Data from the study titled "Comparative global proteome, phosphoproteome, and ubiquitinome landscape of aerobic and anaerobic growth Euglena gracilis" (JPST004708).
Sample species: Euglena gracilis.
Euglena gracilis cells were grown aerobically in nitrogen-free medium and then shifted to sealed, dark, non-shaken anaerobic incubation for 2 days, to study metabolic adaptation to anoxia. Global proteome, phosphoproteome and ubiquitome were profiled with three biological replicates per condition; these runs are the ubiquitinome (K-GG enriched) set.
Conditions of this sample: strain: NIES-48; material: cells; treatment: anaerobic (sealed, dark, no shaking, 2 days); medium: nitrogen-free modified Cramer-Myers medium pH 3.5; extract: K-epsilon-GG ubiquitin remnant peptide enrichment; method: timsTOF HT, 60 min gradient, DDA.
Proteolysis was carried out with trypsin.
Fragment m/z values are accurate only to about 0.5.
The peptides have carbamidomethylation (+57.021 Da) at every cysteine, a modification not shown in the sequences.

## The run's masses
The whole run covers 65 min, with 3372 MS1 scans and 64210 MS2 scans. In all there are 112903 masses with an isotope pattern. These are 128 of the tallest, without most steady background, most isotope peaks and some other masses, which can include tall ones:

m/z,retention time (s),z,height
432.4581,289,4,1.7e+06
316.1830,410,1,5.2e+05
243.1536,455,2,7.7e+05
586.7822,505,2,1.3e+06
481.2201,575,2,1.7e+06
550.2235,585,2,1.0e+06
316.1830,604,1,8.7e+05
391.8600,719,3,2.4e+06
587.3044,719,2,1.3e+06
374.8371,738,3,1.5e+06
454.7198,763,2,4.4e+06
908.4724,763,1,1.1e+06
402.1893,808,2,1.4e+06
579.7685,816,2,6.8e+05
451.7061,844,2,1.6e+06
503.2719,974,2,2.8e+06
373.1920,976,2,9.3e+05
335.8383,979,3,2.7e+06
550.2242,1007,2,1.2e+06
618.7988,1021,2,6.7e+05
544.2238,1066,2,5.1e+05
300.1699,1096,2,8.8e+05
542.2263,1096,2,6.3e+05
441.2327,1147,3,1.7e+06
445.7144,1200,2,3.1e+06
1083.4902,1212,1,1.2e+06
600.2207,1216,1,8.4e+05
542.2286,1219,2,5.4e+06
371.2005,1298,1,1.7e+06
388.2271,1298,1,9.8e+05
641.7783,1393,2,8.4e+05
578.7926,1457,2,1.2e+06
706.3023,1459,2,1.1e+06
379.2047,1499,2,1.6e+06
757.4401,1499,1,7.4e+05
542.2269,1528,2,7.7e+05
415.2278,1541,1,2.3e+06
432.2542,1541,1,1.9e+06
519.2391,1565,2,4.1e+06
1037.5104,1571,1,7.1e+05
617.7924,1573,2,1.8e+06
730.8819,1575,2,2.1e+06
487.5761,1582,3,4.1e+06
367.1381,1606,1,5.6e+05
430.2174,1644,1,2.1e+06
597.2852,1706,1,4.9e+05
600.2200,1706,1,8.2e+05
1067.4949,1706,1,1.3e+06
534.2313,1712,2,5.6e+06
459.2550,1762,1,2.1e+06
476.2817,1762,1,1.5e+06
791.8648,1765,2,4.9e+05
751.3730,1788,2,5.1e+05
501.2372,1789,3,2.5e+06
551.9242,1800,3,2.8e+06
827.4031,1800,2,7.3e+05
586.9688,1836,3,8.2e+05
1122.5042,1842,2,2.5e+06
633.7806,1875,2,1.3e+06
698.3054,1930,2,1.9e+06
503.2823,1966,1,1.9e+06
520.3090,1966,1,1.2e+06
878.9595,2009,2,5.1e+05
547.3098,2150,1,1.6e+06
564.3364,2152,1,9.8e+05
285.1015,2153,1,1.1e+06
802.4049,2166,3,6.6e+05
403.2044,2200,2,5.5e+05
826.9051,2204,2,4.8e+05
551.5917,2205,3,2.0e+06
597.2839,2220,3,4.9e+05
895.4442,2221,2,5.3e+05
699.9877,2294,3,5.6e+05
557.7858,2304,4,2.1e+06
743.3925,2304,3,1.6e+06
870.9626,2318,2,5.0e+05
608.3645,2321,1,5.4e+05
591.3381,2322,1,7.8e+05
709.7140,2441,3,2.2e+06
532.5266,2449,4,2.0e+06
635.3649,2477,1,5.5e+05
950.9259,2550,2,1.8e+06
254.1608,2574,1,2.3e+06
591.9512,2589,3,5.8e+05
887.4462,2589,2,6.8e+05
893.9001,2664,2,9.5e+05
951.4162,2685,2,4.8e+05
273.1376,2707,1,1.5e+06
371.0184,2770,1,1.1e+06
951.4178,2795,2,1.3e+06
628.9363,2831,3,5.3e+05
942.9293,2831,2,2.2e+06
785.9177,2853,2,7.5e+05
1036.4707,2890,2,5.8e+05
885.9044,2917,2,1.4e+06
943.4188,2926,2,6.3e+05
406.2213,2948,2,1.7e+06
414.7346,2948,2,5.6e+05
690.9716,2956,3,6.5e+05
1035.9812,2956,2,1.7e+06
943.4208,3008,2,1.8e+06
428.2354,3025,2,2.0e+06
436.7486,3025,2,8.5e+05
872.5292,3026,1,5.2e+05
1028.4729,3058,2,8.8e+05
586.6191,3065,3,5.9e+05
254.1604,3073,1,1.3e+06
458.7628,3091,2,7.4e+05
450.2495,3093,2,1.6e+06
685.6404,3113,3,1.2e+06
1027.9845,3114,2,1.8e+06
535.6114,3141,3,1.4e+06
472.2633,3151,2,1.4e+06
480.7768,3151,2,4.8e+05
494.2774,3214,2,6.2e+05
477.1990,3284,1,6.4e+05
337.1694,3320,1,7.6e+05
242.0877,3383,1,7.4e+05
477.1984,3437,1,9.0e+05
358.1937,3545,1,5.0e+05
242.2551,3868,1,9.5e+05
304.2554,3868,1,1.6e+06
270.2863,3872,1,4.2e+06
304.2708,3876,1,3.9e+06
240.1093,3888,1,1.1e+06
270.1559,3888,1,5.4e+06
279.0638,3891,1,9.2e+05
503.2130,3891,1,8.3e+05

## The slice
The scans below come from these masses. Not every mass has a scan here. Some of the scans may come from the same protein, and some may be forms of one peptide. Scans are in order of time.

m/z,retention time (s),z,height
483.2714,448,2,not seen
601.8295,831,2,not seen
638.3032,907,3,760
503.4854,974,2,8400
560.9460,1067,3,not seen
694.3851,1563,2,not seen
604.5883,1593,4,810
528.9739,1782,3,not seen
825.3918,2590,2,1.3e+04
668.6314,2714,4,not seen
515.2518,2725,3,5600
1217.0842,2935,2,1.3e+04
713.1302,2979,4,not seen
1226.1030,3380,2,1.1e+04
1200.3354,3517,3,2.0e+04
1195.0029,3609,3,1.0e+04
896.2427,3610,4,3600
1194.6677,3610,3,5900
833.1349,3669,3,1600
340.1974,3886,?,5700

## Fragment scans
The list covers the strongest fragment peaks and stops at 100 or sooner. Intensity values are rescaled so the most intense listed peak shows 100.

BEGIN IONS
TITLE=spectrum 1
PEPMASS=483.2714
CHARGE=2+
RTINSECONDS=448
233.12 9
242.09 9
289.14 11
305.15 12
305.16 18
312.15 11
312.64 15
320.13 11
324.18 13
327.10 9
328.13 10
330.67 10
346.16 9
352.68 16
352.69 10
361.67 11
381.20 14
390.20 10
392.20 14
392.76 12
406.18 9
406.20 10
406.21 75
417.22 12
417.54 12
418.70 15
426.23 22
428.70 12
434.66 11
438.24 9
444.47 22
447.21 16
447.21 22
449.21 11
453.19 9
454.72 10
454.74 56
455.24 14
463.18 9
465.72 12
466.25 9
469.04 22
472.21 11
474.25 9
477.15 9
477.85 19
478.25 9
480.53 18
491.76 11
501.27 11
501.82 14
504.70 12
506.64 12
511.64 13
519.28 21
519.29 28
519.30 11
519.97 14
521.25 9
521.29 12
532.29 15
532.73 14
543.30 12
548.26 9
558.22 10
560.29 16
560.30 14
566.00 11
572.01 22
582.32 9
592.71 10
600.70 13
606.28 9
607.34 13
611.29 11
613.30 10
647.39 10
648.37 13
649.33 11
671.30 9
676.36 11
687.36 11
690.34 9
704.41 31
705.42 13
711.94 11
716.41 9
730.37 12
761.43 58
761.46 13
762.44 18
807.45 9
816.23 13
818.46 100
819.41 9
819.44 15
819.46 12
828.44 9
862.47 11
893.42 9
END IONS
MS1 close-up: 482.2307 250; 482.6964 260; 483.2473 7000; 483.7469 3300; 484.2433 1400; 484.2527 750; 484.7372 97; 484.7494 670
Proposed peptide: FGK[+114.0429]ITSAK, 0.99
From: Polyadenylate-binding protein (PABP1D, A0AA51UD16, Euglena gracilis)
Fragment assignments:
- 305.16: y3
- 406.21: y4
- 447.21: b3
- 474.25: p-H2O++
- 519.29: y5
- 543.30: b4-NH3
- 560.29: b4
- 730.37: b6-H2O
- 761.43: y6
- 818.46: y7

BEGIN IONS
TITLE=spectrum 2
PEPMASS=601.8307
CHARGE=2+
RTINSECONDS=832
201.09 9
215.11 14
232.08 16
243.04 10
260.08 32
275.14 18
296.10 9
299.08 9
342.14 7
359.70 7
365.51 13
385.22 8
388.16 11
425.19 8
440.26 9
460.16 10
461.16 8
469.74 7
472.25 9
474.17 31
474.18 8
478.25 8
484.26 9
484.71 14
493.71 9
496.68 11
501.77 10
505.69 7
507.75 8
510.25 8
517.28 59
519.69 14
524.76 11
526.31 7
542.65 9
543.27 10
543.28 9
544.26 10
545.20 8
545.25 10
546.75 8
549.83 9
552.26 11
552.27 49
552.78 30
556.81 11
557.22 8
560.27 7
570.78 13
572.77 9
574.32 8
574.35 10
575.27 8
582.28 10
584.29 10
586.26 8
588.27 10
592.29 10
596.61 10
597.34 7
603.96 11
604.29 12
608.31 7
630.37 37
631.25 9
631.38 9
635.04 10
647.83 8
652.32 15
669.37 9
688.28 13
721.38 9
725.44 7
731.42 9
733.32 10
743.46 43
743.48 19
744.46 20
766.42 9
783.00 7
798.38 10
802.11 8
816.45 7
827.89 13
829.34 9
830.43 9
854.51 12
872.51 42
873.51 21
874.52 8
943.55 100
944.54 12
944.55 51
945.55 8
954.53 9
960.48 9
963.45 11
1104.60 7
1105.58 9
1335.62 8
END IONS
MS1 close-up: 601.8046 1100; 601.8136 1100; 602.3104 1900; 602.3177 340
Proposed peptide: VCAELIK[+114.0429]GAK, 0.99
From: 40S small subunit ribosomal protein uS10 (A0A7L5NSX9, Euglena gracilis)
Fragment assignments:
- 201.09: y2-NH3
- 232.08: a2
- 260.08: b2
- 275.14: y3
- 460.16: b4
- 472.25: y8++
- 517.28: y4
- 552.27: y9++
- 630.37: y5
- 631.25: y5 isotope
- 725.44: y6-H2O
- 743.46: y6
- 854.51: y7-H2O
- 872.51: y7
- 873.51: y7 isotope
- 943.55: y8
- 944.54: y8 isotope

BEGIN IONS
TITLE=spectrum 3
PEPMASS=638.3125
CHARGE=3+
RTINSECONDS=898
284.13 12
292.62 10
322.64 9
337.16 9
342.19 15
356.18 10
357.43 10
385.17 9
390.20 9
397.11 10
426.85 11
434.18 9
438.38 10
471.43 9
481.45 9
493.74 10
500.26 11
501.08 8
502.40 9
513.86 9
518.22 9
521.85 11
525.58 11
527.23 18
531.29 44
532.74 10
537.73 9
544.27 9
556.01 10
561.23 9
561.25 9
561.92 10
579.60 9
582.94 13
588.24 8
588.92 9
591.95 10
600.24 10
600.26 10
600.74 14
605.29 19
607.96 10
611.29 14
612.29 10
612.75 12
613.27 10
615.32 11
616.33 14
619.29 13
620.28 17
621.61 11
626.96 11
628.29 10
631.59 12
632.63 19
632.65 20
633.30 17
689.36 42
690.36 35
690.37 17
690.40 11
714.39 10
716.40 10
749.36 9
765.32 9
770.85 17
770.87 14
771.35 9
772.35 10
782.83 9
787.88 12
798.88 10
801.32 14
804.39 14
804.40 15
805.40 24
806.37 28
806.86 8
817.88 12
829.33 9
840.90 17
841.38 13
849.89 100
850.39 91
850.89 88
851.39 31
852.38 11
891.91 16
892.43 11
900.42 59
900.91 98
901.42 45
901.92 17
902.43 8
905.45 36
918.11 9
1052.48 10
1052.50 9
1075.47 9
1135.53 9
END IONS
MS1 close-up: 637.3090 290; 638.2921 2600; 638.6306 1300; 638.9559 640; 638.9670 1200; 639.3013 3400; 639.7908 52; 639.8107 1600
Proposed peptide: ITSAK[+114.0429]VM[+15.9949]M[+15.9949]TDGTPSLSK, 0.99
From: Polyadenylate-binding protein (PABP1D, A0AA51UD16, Euglena gracilis)
Fragment assignments:
- 284.13: b3-H2O
- 434.18: y4
- 531.29: y5
- 600.26: y11++
- 612.75: b10++
- 615.32: b5
- 689.36: y7
- 714.39: b6
- 770.85: y13++
- 804.40: y8
- 806.37: y14++
- 849.89: y15++
- 900.91: y16++
- 905.45: y9
- 1052.48: y10

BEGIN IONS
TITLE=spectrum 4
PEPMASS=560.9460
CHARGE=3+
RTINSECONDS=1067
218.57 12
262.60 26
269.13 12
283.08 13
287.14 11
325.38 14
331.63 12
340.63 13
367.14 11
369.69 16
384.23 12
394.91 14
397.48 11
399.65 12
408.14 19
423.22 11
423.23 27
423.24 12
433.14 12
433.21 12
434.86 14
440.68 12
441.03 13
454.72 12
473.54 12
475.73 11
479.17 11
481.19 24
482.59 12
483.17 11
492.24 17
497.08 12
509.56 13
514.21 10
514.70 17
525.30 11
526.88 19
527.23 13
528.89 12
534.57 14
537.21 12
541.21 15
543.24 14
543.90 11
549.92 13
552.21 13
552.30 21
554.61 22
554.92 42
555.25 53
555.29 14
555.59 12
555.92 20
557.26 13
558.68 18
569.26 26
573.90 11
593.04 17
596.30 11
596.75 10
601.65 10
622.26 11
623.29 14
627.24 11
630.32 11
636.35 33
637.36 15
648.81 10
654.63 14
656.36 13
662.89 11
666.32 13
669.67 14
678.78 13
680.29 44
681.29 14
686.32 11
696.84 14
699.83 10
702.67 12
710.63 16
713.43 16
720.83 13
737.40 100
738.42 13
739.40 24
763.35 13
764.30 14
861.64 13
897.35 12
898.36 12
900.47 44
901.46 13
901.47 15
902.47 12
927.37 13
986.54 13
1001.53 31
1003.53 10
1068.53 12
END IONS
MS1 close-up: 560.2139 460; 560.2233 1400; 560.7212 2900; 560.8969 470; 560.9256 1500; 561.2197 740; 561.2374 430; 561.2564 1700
Proposed peptide: THQNAQTYTNVYIK, 0.99
From: Polyadenylate-binding protein (PABP1D, A0AA51UD16, Euglena gracilis)
Fragment assignments:
- 367.14: b3
- 423.23: y3
- 481.19: b4
- 552.30: b5
- 555.25: p-H2O+++
- 636.35: y5
- 637.36: y5 isotope
- 680.29: b6
- 681.29: b6 isotope
- 737.40: y6
- 738.42: y6 isotope
- 900.47: y7
- 901.46: y7 isotope
- 1001.53: y8

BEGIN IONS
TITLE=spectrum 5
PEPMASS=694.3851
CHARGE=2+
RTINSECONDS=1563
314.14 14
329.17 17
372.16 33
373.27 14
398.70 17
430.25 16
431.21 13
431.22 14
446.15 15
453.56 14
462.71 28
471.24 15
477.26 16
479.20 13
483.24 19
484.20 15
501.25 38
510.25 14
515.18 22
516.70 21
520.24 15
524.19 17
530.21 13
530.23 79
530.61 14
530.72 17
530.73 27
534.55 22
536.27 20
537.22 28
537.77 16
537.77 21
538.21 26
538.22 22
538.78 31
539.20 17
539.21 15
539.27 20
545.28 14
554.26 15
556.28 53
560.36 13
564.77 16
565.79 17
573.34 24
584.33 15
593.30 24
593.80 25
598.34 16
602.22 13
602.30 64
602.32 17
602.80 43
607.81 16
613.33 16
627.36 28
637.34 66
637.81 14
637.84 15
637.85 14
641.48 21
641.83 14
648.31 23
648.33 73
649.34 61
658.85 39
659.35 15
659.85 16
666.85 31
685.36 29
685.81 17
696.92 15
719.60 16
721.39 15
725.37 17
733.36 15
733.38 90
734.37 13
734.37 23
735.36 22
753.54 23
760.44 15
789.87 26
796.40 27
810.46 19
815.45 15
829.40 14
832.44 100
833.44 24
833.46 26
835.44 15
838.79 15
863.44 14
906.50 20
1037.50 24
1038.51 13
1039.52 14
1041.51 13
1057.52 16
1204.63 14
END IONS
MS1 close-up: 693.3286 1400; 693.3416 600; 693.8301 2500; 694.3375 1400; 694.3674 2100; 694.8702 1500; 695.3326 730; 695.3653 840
Proposed peptide: ALEK[+114.0429]VCAELIK, 0.99
From: 40S small subunit ribosomal protein uS10 (A0A7L5NSX9, Euglena gracilis)
Fragment assignments:
- 314.14: b3
- 556.28: b4
- 573.34: y5
- 602.30: y9++
- 637.34: b5-H2O
- 658.85: y10++
- 685.36: p-H2O++
- 733.38: y6
- 734.37: y6 isotope
- 815.45: b6 or y7-NH3
- 832.44: y7
- 833.44: y7 isotope

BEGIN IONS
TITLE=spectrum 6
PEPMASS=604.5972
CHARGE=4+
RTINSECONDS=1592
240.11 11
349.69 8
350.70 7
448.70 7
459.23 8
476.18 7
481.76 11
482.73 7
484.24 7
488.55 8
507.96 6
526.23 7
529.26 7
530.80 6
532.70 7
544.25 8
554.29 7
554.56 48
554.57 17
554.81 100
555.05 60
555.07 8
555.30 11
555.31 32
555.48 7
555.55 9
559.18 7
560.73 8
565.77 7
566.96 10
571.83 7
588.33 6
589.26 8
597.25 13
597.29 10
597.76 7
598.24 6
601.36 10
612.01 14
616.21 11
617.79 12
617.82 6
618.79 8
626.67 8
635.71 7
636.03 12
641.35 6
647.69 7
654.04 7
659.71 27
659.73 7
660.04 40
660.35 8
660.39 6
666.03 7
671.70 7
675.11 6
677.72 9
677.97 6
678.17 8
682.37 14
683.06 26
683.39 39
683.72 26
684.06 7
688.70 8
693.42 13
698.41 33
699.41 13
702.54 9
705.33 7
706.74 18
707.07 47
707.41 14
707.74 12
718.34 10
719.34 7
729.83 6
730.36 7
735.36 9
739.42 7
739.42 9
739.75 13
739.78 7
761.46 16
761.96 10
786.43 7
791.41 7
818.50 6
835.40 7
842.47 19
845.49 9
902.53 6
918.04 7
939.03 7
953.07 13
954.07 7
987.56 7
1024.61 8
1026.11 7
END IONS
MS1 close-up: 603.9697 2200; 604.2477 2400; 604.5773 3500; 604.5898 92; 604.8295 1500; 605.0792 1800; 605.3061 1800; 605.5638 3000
Proposed peptide: EAPAAAAAQIHKIRITLSSKNPK, 0.95
From: 40S small subunit ribosomal protein uS10 (A0A7L5NSX9, Euglena gracilis)
Fragment assignments:
- 555.31: y5-H2O
- 636.03: y17+++
- 659.71: y18+++
- 660.35: y6
- 683.39: y19+++
- 693.42: y12++
- 707.07: y20+++
- 739.42: y21+++
- 761.46: y13++
- 953.07: y17++
- 987.56: y9
- 1024.61: y19++

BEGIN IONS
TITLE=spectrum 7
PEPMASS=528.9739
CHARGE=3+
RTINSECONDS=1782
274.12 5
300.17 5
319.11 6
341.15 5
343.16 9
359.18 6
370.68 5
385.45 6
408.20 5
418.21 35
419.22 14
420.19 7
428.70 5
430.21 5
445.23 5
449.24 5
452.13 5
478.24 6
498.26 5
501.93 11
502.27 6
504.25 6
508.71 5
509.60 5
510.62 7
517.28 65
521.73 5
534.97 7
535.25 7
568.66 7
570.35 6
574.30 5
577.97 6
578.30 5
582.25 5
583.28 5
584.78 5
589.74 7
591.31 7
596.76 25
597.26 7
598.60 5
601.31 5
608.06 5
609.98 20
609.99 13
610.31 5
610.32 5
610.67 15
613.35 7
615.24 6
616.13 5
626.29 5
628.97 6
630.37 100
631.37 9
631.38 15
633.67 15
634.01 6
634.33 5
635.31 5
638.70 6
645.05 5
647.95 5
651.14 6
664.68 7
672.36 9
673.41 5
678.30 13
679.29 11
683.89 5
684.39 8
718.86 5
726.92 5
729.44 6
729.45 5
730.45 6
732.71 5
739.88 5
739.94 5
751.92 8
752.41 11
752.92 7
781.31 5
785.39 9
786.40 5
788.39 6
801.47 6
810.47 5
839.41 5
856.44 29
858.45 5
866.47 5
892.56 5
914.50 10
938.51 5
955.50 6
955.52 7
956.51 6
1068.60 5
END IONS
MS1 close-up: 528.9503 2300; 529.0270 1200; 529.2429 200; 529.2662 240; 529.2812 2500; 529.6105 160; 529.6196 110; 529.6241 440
Proposed peptide: KETLQANAVLVSVGR, 0.99
From: Dihydrolipoyl dehydrogenase (lpd, Q6KCL9, Euglena gracilis)
Fragment assignments:
- 341.15: b3-H2O
- 359.18: b3
- 418.21: y4
- 419.22: y4 isotope
- 517.28: y5
- 630.37: y6
- 631.37: y6 isotope
- 729.44: y7
- 785.39: b7
- 786.40: b7 isotope
- 856.44: b8
- 914.50: y9
- 955.52: b9
- 1068.60: b10

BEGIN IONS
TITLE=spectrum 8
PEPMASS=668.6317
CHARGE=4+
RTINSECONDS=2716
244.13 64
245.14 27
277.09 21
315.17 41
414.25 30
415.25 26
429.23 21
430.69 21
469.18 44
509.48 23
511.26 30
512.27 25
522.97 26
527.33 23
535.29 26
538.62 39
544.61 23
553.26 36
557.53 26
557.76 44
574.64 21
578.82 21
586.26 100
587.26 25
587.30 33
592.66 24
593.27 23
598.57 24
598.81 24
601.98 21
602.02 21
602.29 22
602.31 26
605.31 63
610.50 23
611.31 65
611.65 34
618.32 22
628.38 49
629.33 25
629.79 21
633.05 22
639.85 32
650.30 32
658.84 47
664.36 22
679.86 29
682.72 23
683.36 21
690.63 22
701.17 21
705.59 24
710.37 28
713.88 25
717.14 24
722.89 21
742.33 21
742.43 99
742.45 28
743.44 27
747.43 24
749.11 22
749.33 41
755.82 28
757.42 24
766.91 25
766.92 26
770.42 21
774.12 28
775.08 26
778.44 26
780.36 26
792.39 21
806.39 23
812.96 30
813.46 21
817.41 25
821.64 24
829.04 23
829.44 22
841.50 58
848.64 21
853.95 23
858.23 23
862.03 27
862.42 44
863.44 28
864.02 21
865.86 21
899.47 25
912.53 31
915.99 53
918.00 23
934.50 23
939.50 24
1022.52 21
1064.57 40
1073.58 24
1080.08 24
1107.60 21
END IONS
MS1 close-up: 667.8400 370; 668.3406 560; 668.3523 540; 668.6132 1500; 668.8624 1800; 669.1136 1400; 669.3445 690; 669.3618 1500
Proposed peptide: DGDKAVYLGKGVLKSVEAVNTIVAPK, 0.99
From: phosphopyruvate hydratase (eno02, Q9LEK7, Euglena gracilis)
Fragment assignments:
- 244.13: y2
- 315.17: y3
- 414.25: y4
- 469.18: b5-H2O
- 527.33: y5
- 553.26: b11++
- 586.26: b6
- 587.26: b6 isotope
- 602.31: b12++
- 611.31: b18+++ or y6-NH3
- 628.38: y6
- 629.33: y6 isotope
- 658.84: b13++
- 722.89: b14++
- 742.43: y7
- 749.33: b7
- 812.96: y16++
- 841.50: y8
- 862.42: b8
- 863.44: b8 isotope
- 912.53: y9
- 915.99: b18++
- 1022.52: b20++

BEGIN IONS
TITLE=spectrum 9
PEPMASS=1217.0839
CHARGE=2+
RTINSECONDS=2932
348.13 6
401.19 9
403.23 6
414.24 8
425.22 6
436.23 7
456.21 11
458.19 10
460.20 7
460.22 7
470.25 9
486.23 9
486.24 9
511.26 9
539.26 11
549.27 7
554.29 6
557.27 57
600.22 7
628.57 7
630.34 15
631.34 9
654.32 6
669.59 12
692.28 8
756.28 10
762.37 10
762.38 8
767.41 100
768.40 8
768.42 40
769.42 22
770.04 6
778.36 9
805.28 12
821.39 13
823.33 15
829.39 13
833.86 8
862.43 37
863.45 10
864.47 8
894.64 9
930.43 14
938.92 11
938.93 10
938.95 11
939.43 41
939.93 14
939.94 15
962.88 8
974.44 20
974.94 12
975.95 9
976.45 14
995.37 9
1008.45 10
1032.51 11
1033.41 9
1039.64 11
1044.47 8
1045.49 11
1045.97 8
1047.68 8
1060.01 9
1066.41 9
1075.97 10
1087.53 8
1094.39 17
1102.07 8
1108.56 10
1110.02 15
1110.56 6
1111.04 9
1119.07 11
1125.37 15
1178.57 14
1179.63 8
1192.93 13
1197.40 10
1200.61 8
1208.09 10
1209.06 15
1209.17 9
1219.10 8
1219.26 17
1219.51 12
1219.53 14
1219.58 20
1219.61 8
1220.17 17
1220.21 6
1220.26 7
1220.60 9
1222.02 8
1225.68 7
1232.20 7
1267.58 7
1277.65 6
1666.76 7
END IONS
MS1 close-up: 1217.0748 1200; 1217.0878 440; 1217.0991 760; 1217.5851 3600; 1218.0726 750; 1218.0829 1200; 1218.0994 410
Proposed peptide: VDTGIAPLPGADDEGYTMGLDGLR, 0.90
From: Fructose-bisphosphate aldolase (alp, Q42728, Euglena gracilis)
Fragment assignments:
- 458.19: a5
- 460.20: y4
- 486.24: b5
- 539.26: b6-H2O
- 557.27: b6
- 630.34: y6
- 654.32: b7
- 767.41: b8
- 768.40: b8 isotope
- 833.86: y16++
- 862.43: y8
- 863.45: y8 isotope
- 939.43: y18++
- 974.44: b11-H2O or y19++
- 1008.45: y9-NH3
- 1110.02: y22++
- 1208.09: p-H2O++
- 1666.76: y16

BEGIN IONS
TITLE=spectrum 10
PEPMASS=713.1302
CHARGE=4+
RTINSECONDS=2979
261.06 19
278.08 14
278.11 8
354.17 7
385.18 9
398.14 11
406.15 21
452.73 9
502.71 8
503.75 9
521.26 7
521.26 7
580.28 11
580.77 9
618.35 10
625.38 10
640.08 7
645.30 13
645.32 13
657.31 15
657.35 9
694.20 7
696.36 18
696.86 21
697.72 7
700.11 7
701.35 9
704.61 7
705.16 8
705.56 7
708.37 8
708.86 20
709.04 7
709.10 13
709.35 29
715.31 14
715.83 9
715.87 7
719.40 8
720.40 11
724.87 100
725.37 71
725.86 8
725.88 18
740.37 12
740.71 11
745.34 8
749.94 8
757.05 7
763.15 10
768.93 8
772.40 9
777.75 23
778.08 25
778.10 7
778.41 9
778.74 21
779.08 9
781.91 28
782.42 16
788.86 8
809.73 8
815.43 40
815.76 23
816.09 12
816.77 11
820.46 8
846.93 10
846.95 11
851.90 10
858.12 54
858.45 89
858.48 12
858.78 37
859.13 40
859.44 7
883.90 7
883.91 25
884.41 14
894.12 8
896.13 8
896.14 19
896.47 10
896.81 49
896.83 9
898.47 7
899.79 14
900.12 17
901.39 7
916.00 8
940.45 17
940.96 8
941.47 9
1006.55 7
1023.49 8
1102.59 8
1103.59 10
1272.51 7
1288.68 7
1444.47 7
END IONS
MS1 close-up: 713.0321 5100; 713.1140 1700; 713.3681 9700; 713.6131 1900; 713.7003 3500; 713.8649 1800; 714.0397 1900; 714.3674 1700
Proposed peptide: YNQLIRIEEELGGEAKWTTAMLRK, 0.99
From: phosphopyruvate hydratase (eno02, Q9LEK7, Euglena gracilis)
Fragment assignments:
- 261.06: b2-NH3
- 278.08: b2
- 406.15: b3
- 503.75: y8++
- 580.28: b9++
- 618.35: y5
- 696.86: y12++
- 701.35: b11++ or y6-H2O
- 708.86: p-H2O++++
- 715.87: y13-H2O++
- 719.40: y6
- 724.87: y13++
- 740.37: y19+++
- 778.08: y20+++
- 781.91: y14++
- 815.43: y21+++
- 820.46: y7
- 858.78: b15++
- 884.41: b7-NH3
- 1006.55: y8
- 1288.68: b10

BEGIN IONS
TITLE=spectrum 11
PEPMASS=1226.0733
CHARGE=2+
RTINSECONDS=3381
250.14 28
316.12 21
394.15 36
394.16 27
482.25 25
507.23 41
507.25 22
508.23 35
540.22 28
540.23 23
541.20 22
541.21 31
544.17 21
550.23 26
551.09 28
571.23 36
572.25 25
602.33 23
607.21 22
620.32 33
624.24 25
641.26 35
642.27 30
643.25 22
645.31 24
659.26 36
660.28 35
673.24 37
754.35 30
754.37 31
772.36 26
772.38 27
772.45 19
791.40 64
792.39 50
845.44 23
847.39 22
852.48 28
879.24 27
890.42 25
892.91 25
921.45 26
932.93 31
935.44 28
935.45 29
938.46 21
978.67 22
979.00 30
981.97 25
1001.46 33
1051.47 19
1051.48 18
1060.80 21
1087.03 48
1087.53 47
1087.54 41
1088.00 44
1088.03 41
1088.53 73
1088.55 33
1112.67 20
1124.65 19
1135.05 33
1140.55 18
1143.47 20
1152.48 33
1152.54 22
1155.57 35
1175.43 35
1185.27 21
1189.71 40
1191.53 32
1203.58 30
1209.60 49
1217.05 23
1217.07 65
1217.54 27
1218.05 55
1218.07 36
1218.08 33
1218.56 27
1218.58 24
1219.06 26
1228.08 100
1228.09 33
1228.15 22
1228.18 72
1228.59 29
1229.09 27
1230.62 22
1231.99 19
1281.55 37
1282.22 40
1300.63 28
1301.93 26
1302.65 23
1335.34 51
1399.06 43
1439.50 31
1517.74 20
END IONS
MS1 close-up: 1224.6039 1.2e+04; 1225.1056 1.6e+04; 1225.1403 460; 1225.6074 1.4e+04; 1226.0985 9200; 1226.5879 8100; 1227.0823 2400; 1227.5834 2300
Proposed peptide: SIDNQTLYDTFSQFGNILSCK, 0.99
From: Polyadenylate-binding protein (PABP1D, A0AA51UD16, Euglena gracilis)
Fragment assignments:
- 316.12: b3
- 394.15: y3
- 507.23: y4
- 540.22: b5-H2O
- 541.21: b5-NH3
- 602.33: y5-H2O
- 620.32: y5
- 641.26: b6-H2O
- 659.26: b6
- 754.37: b7-H2O
- 772.38: b7
- 791.40: y7
- 921.45: y8-NH3
- 935.45: b8
- 938.46: y8
- 1217.07: p-H2O++
- 1300.63: y11

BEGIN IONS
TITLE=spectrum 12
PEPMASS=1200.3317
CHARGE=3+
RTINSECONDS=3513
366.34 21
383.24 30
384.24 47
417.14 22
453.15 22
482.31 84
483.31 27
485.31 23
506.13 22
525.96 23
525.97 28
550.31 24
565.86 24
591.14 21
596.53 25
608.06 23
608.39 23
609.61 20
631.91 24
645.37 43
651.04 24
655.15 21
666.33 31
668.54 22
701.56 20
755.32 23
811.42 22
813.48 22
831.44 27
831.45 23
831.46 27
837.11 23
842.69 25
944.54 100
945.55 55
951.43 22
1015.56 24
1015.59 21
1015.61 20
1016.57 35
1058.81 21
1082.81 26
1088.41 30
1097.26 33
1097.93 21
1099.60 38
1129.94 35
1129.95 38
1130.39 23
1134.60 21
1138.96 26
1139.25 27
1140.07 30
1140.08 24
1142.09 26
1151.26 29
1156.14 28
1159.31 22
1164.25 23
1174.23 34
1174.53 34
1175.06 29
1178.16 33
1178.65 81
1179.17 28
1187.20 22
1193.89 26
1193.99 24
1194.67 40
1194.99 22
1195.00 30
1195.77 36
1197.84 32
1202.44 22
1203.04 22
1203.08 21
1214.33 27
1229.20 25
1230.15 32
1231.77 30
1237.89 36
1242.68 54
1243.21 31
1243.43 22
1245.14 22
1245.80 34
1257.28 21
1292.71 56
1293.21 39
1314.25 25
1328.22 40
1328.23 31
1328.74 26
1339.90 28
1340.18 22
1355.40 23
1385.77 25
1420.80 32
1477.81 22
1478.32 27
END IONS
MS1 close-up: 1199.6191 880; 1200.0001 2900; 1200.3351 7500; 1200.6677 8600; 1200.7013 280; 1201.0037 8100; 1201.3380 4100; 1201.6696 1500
Proposed peptide: VLVAVYDALATQ[+0.9840]GVLLEGTLLKPNM[+15.9949]VTPGVDSGIK, 0.55; else VLVAVYDALATQGVLLEGTLLKPN[+0.9840]M[+15.9949]VTPGVDSGIK, 0.15
Localization is not certain.
From: Fructose-bisphosphate aldolase (alp, Q42728, Euglena gracilis), if the peptide is right
Fragment assignments, taking the likeliest candidate:
- 383.24: b4
- 482.31: b5
- 483.31: b5 isotope
- 645.37: b6
- 813.48: b8-H2O
- 831.46: b8
- 944.54: b9
- 945.55: b9 isotope
- 1015.56: b10
- 1099.60: y21++
- 1129.95: y33+++
- 1194.67: p-H2O+++
- 1245.80: b12
- 1292.71: y25++
- 1314.25: b25++
- 1328.22: y26++
- 1477.81: y29++

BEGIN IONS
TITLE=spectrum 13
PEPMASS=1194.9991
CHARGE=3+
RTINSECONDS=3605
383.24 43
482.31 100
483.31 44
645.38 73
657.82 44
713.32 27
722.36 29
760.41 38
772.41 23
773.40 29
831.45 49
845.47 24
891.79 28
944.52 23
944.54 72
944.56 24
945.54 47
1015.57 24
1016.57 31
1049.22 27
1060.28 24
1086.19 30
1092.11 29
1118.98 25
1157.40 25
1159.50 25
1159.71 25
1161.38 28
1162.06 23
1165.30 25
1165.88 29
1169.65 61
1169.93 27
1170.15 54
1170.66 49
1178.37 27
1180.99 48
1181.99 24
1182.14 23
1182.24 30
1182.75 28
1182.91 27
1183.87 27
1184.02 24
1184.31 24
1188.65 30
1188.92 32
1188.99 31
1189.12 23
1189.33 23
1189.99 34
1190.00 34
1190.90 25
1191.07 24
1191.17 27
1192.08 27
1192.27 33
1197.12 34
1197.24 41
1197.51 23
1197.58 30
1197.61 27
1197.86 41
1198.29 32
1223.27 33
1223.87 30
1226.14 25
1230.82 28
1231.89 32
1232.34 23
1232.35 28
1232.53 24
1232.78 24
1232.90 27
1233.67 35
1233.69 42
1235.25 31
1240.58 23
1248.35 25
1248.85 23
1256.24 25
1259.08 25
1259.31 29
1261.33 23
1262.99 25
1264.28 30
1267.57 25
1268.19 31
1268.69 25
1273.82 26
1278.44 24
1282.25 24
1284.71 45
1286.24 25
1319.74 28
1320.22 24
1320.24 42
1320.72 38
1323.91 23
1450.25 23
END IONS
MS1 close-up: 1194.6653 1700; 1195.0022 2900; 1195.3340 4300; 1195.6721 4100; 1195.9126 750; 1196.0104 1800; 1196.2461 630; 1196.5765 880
Proposed peptide: VLVAVYDALATQGVLLEGTLLKPNMVTPGVDSGIK at M+1, 0.40; else VLVAVYDALATQGVLLEGTLLKPN[+0.9840]MVTPGVDSGIK, 0.30; else VLVAVYDALATQ[+0.9840]GVLLEGTLLKPNMVTPGVDSGIK, 0.10
From: Fructose-bisphosphate aldolase (alp, Q42728, Euglena gracilis), if the peptide is right
Fragment assignments, taking the likeliest candidate:
- 383.24: b4
- 482.31: b5
- 483.31: b5 isotope
- 645.38: b6
- 657.82: y13++
- 760.41: b7
- 772.41: y8
- 831.45: b8
- 944.54: b9
- 1015.57: b10
- 1092.11: y21++
- 1169.65: y23++
- 1188.92: p-H2O+++
- 1233.69: y24++
- 1284.71: y25++ or b13-NH3
- 1319.74: y26++

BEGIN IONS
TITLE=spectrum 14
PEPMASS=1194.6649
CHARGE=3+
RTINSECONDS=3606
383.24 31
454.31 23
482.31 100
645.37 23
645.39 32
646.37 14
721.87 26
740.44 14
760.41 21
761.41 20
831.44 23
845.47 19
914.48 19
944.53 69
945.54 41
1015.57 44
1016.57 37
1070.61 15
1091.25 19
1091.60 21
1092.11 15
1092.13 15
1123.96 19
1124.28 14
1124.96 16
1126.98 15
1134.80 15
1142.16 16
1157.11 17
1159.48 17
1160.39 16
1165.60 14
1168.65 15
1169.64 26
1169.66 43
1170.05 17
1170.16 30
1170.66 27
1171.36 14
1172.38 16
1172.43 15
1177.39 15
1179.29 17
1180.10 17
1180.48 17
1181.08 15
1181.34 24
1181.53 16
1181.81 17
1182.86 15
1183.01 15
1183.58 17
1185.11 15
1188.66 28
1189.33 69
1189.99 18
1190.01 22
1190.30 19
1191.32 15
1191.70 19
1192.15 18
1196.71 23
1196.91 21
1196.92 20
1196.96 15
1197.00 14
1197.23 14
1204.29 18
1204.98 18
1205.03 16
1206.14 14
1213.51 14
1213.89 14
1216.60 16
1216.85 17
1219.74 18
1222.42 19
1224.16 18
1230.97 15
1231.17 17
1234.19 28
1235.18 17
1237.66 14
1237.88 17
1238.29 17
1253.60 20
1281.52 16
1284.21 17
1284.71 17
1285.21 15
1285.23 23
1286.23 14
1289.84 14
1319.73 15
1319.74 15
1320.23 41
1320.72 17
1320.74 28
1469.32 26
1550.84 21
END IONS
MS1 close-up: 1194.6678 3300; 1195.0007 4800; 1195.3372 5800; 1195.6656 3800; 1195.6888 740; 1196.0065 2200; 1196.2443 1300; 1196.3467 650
Proposed peptide: VLVAVYDALATQGVLLEGTLLKPNMVTPGVDSGIK, 0.90
From: Fructose-bisphosphate aldolase (alp, Q42728, Euglena gracilis)
Fragment assignments:
- 383.24: b4
- 454.31: a5
- 482.31: b5
- 645.39: b6
- 646.37: b6 isotope
- 760.41: b7
- 831.44: b8
- 914.48: y18++
- 944.53: b9
- 945.54: b9 isotope
- 1015.57: b10
- 1070.61: b21++
- 1091.60: y21++
- 1134.80: b22++
- 1169.66: y23++
- 1284.21: y25++
- 1319.73: y26++
- 1469.32: y29++
- 1550.84: y30++

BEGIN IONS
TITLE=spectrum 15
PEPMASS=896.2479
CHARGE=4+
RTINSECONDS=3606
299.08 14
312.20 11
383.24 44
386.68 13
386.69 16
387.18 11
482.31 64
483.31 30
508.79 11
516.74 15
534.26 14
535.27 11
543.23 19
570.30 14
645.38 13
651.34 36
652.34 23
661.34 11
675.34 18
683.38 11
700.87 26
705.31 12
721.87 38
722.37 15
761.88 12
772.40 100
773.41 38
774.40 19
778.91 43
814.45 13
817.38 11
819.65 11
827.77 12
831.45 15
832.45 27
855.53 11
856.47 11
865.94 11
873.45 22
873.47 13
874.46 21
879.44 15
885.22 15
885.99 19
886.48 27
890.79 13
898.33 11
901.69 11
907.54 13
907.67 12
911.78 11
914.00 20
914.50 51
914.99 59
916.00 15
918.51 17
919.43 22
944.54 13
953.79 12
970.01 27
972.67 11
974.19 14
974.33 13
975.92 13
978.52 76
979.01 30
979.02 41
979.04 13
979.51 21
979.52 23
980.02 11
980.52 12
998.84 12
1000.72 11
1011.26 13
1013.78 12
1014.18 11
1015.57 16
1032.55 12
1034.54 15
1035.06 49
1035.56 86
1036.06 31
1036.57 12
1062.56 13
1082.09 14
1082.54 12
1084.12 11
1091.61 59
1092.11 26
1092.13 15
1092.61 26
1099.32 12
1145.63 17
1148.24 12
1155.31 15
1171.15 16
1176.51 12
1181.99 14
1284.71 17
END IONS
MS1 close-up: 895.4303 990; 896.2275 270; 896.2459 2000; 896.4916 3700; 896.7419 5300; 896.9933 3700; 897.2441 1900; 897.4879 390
Same neutral mass as scan 14, in a different charge state and at about the same time. The peaks in common include scan 14's b4, b5, b6, b8, b9, b10, y18++ and y21++.
Proposed peptide: VLVAVYDALATQGVLLEGTLLKPNMVTPGVDSGIK, 0.99
From: Fructose-bisphosphate aldolase (alp, Q42728, Euglena gracilis)
Fragment assignments:
- 312.20: b3
- 383.24: b4
- 482.31: b5
- 645.38: b6
- 675.34: y7
- 721.87: y14++
- 772.40: y8
- 773.41: y8 isotope
- 831.45: b8
- 873.45: y9
- 914.50: y18++
- 944.54: b9
- 972.67: y10
- 978.52: y19++
- 1014.18: b20++
- 1015.57: b10
- 1035.56: y20++
- 1091.61: y21++
- 1284.71: b13-NH3 or y25++

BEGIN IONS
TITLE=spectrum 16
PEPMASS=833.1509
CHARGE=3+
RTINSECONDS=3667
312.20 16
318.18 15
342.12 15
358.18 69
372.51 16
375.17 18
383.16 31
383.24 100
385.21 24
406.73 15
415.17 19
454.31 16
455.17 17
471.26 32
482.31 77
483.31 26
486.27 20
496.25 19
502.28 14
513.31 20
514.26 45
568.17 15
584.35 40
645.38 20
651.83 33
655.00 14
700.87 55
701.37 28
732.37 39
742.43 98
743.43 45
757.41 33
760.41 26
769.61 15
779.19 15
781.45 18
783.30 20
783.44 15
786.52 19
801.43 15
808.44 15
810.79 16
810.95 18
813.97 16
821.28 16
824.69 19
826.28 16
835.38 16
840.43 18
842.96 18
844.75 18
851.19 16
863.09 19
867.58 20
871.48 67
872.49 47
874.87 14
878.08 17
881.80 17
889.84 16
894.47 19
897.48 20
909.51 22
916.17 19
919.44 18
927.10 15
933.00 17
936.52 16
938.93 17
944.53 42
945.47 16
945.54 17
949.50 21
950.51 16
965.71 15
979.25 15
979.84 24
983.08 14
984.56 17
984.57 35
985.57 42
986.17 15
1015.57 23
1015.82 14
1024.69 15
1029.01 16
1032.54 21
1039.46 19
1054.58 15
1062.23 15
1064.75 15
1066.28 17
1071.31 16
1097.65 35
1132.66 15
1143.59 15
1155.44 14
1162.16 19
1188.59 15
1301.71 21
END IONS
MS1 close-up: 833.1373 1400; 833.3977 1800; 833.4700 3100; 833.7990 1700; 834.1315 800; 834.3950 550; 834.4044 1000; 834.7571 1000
Relative to scan 15, this peptide measures about 1084.53 Da lighter. Shared peaks include scan 15's b3, b4, b5, b6, b9 and b10.
Proposed peptide: VLVAVYDALATQGVLLEGTLLKPN, 0.99
From: Fructose-bisphosphate aldolase (alp, Q42728, Euglena gracilis)
Fragment assignments:
- 312.20: b3
- 358.18: y3
- 383.24: b4
- 454.31: a5 or y4-NH3
- 471.26: y4
- 482.31: b5
- 483.31: b5 isotope
- 584.35: y5
- 645.38: b6
- 651.83: b13++
- 700.87: b14++
- 742.43: y7
- 743.43: y7 isotope
- 757.41: b15++
- 760.41: b7
- 813.97: b16++
- 871.48: y8
- 872.49: y8 isotope
- 927.10: y18++
- 944.53: b9
- 945.47: b9 isotope
- 984.57: y9
- 1015.57: b10
- 1097.65: y10
- 1301.71: b13

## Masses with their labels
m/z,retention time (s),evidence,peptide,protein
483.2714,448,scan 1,FGK[+114.0429]ITSAK,PABP1D
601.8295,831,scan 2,VCAELIK[+114.0429]GAK,40S small subunit ribosomal protein uS10 (A0A7L5NSX9)
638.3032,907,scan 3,ITSAK[+114.0429]VM[+15.9949]M[+15.9949]TDGTPSLSK,PABP1D
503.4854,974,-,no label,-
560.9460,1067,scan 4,THQNAQTYTNVYIK,PABP1D
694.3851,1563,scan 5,ALEK[+114.0429]VCAELIK,40S small subunit ribosomal protein uS10 (A0A7L5NSX9)
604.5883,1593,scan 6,EAPAAAAAQIHKIRITLSSKNPK,40S small subunit ribosomal protein uS10 (A0A7L5NSX9)
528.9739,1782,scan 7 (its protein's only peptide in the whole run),KETLQANAVLVSVGR,lpd (rests on one peptide)
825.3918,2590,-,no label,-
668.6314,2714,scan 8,DGDKAVYLGKGVLKSVEAVNTIVAPK,eno02
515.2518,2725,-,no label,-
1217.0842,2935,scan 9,VDTGIAPLPGADDEGYTMGLDGLR,alp
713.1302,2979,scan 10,YNQLIRIEEELGGEAKWTTAMLRK,eno02
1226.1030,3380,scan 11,SIDNQTLYDTFSQFGNILSCK,PABP1D
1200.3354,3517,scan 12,VLVAVYDALATQ[+0.9840]GVLLEGTLLKPNM[+15.9949]VTPGVDSGIK (uncertain),"alp, if the peptide is right"
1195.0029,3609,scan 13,VLVAVYDALATQGVLLEGTLLKPNMVTPGVDSGIK at M+1 (only a guess),"alp, if the peptide is right"
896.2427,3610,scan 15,VLVAVYDALATQGVLLEGTLLKPNMVTPGVDSGIK,alp
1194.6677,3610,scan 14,VLVAVYDALATQGVLLEGTLLKPNMVTPGVDSGIK,alp
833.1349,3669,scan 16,VLVAVYDALATQGVLLEGTLLKPN,alp
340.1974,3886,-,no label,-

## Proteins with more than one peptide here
- Scans 1, 3, 4 and 11: 4 peptides of Polyadenylate-binding protein (PABP1D, A0AA51UD16, Euglena gracilis). These scans cover residues 105-125, 177-190 and 314-333 of its 615 residues.
- Scans 2, 5 and 6: 3 peptides of 40S small subunit ribosomal protein uS10 (A0A7L5NSX9, Euglena gracilis). These scans cover residues 10-46 of its 121 residues.
- Scans 8 and 10: 2 peptides of phosphopyruvate hydratase (eno02, Q9LEK7, Euglena gracilis). These scans cover residues 53-78 and 408-431 of its 431 residues.
- Scans 9, 14, 15 and 16: 3 peptides of Fructose-bisphosphate aldolase (alp, Q42728, Euglena gracilis). These scans cover residues 246-269 and 347-381 of its 494 residues. Scans 12 and 13 may belong here too.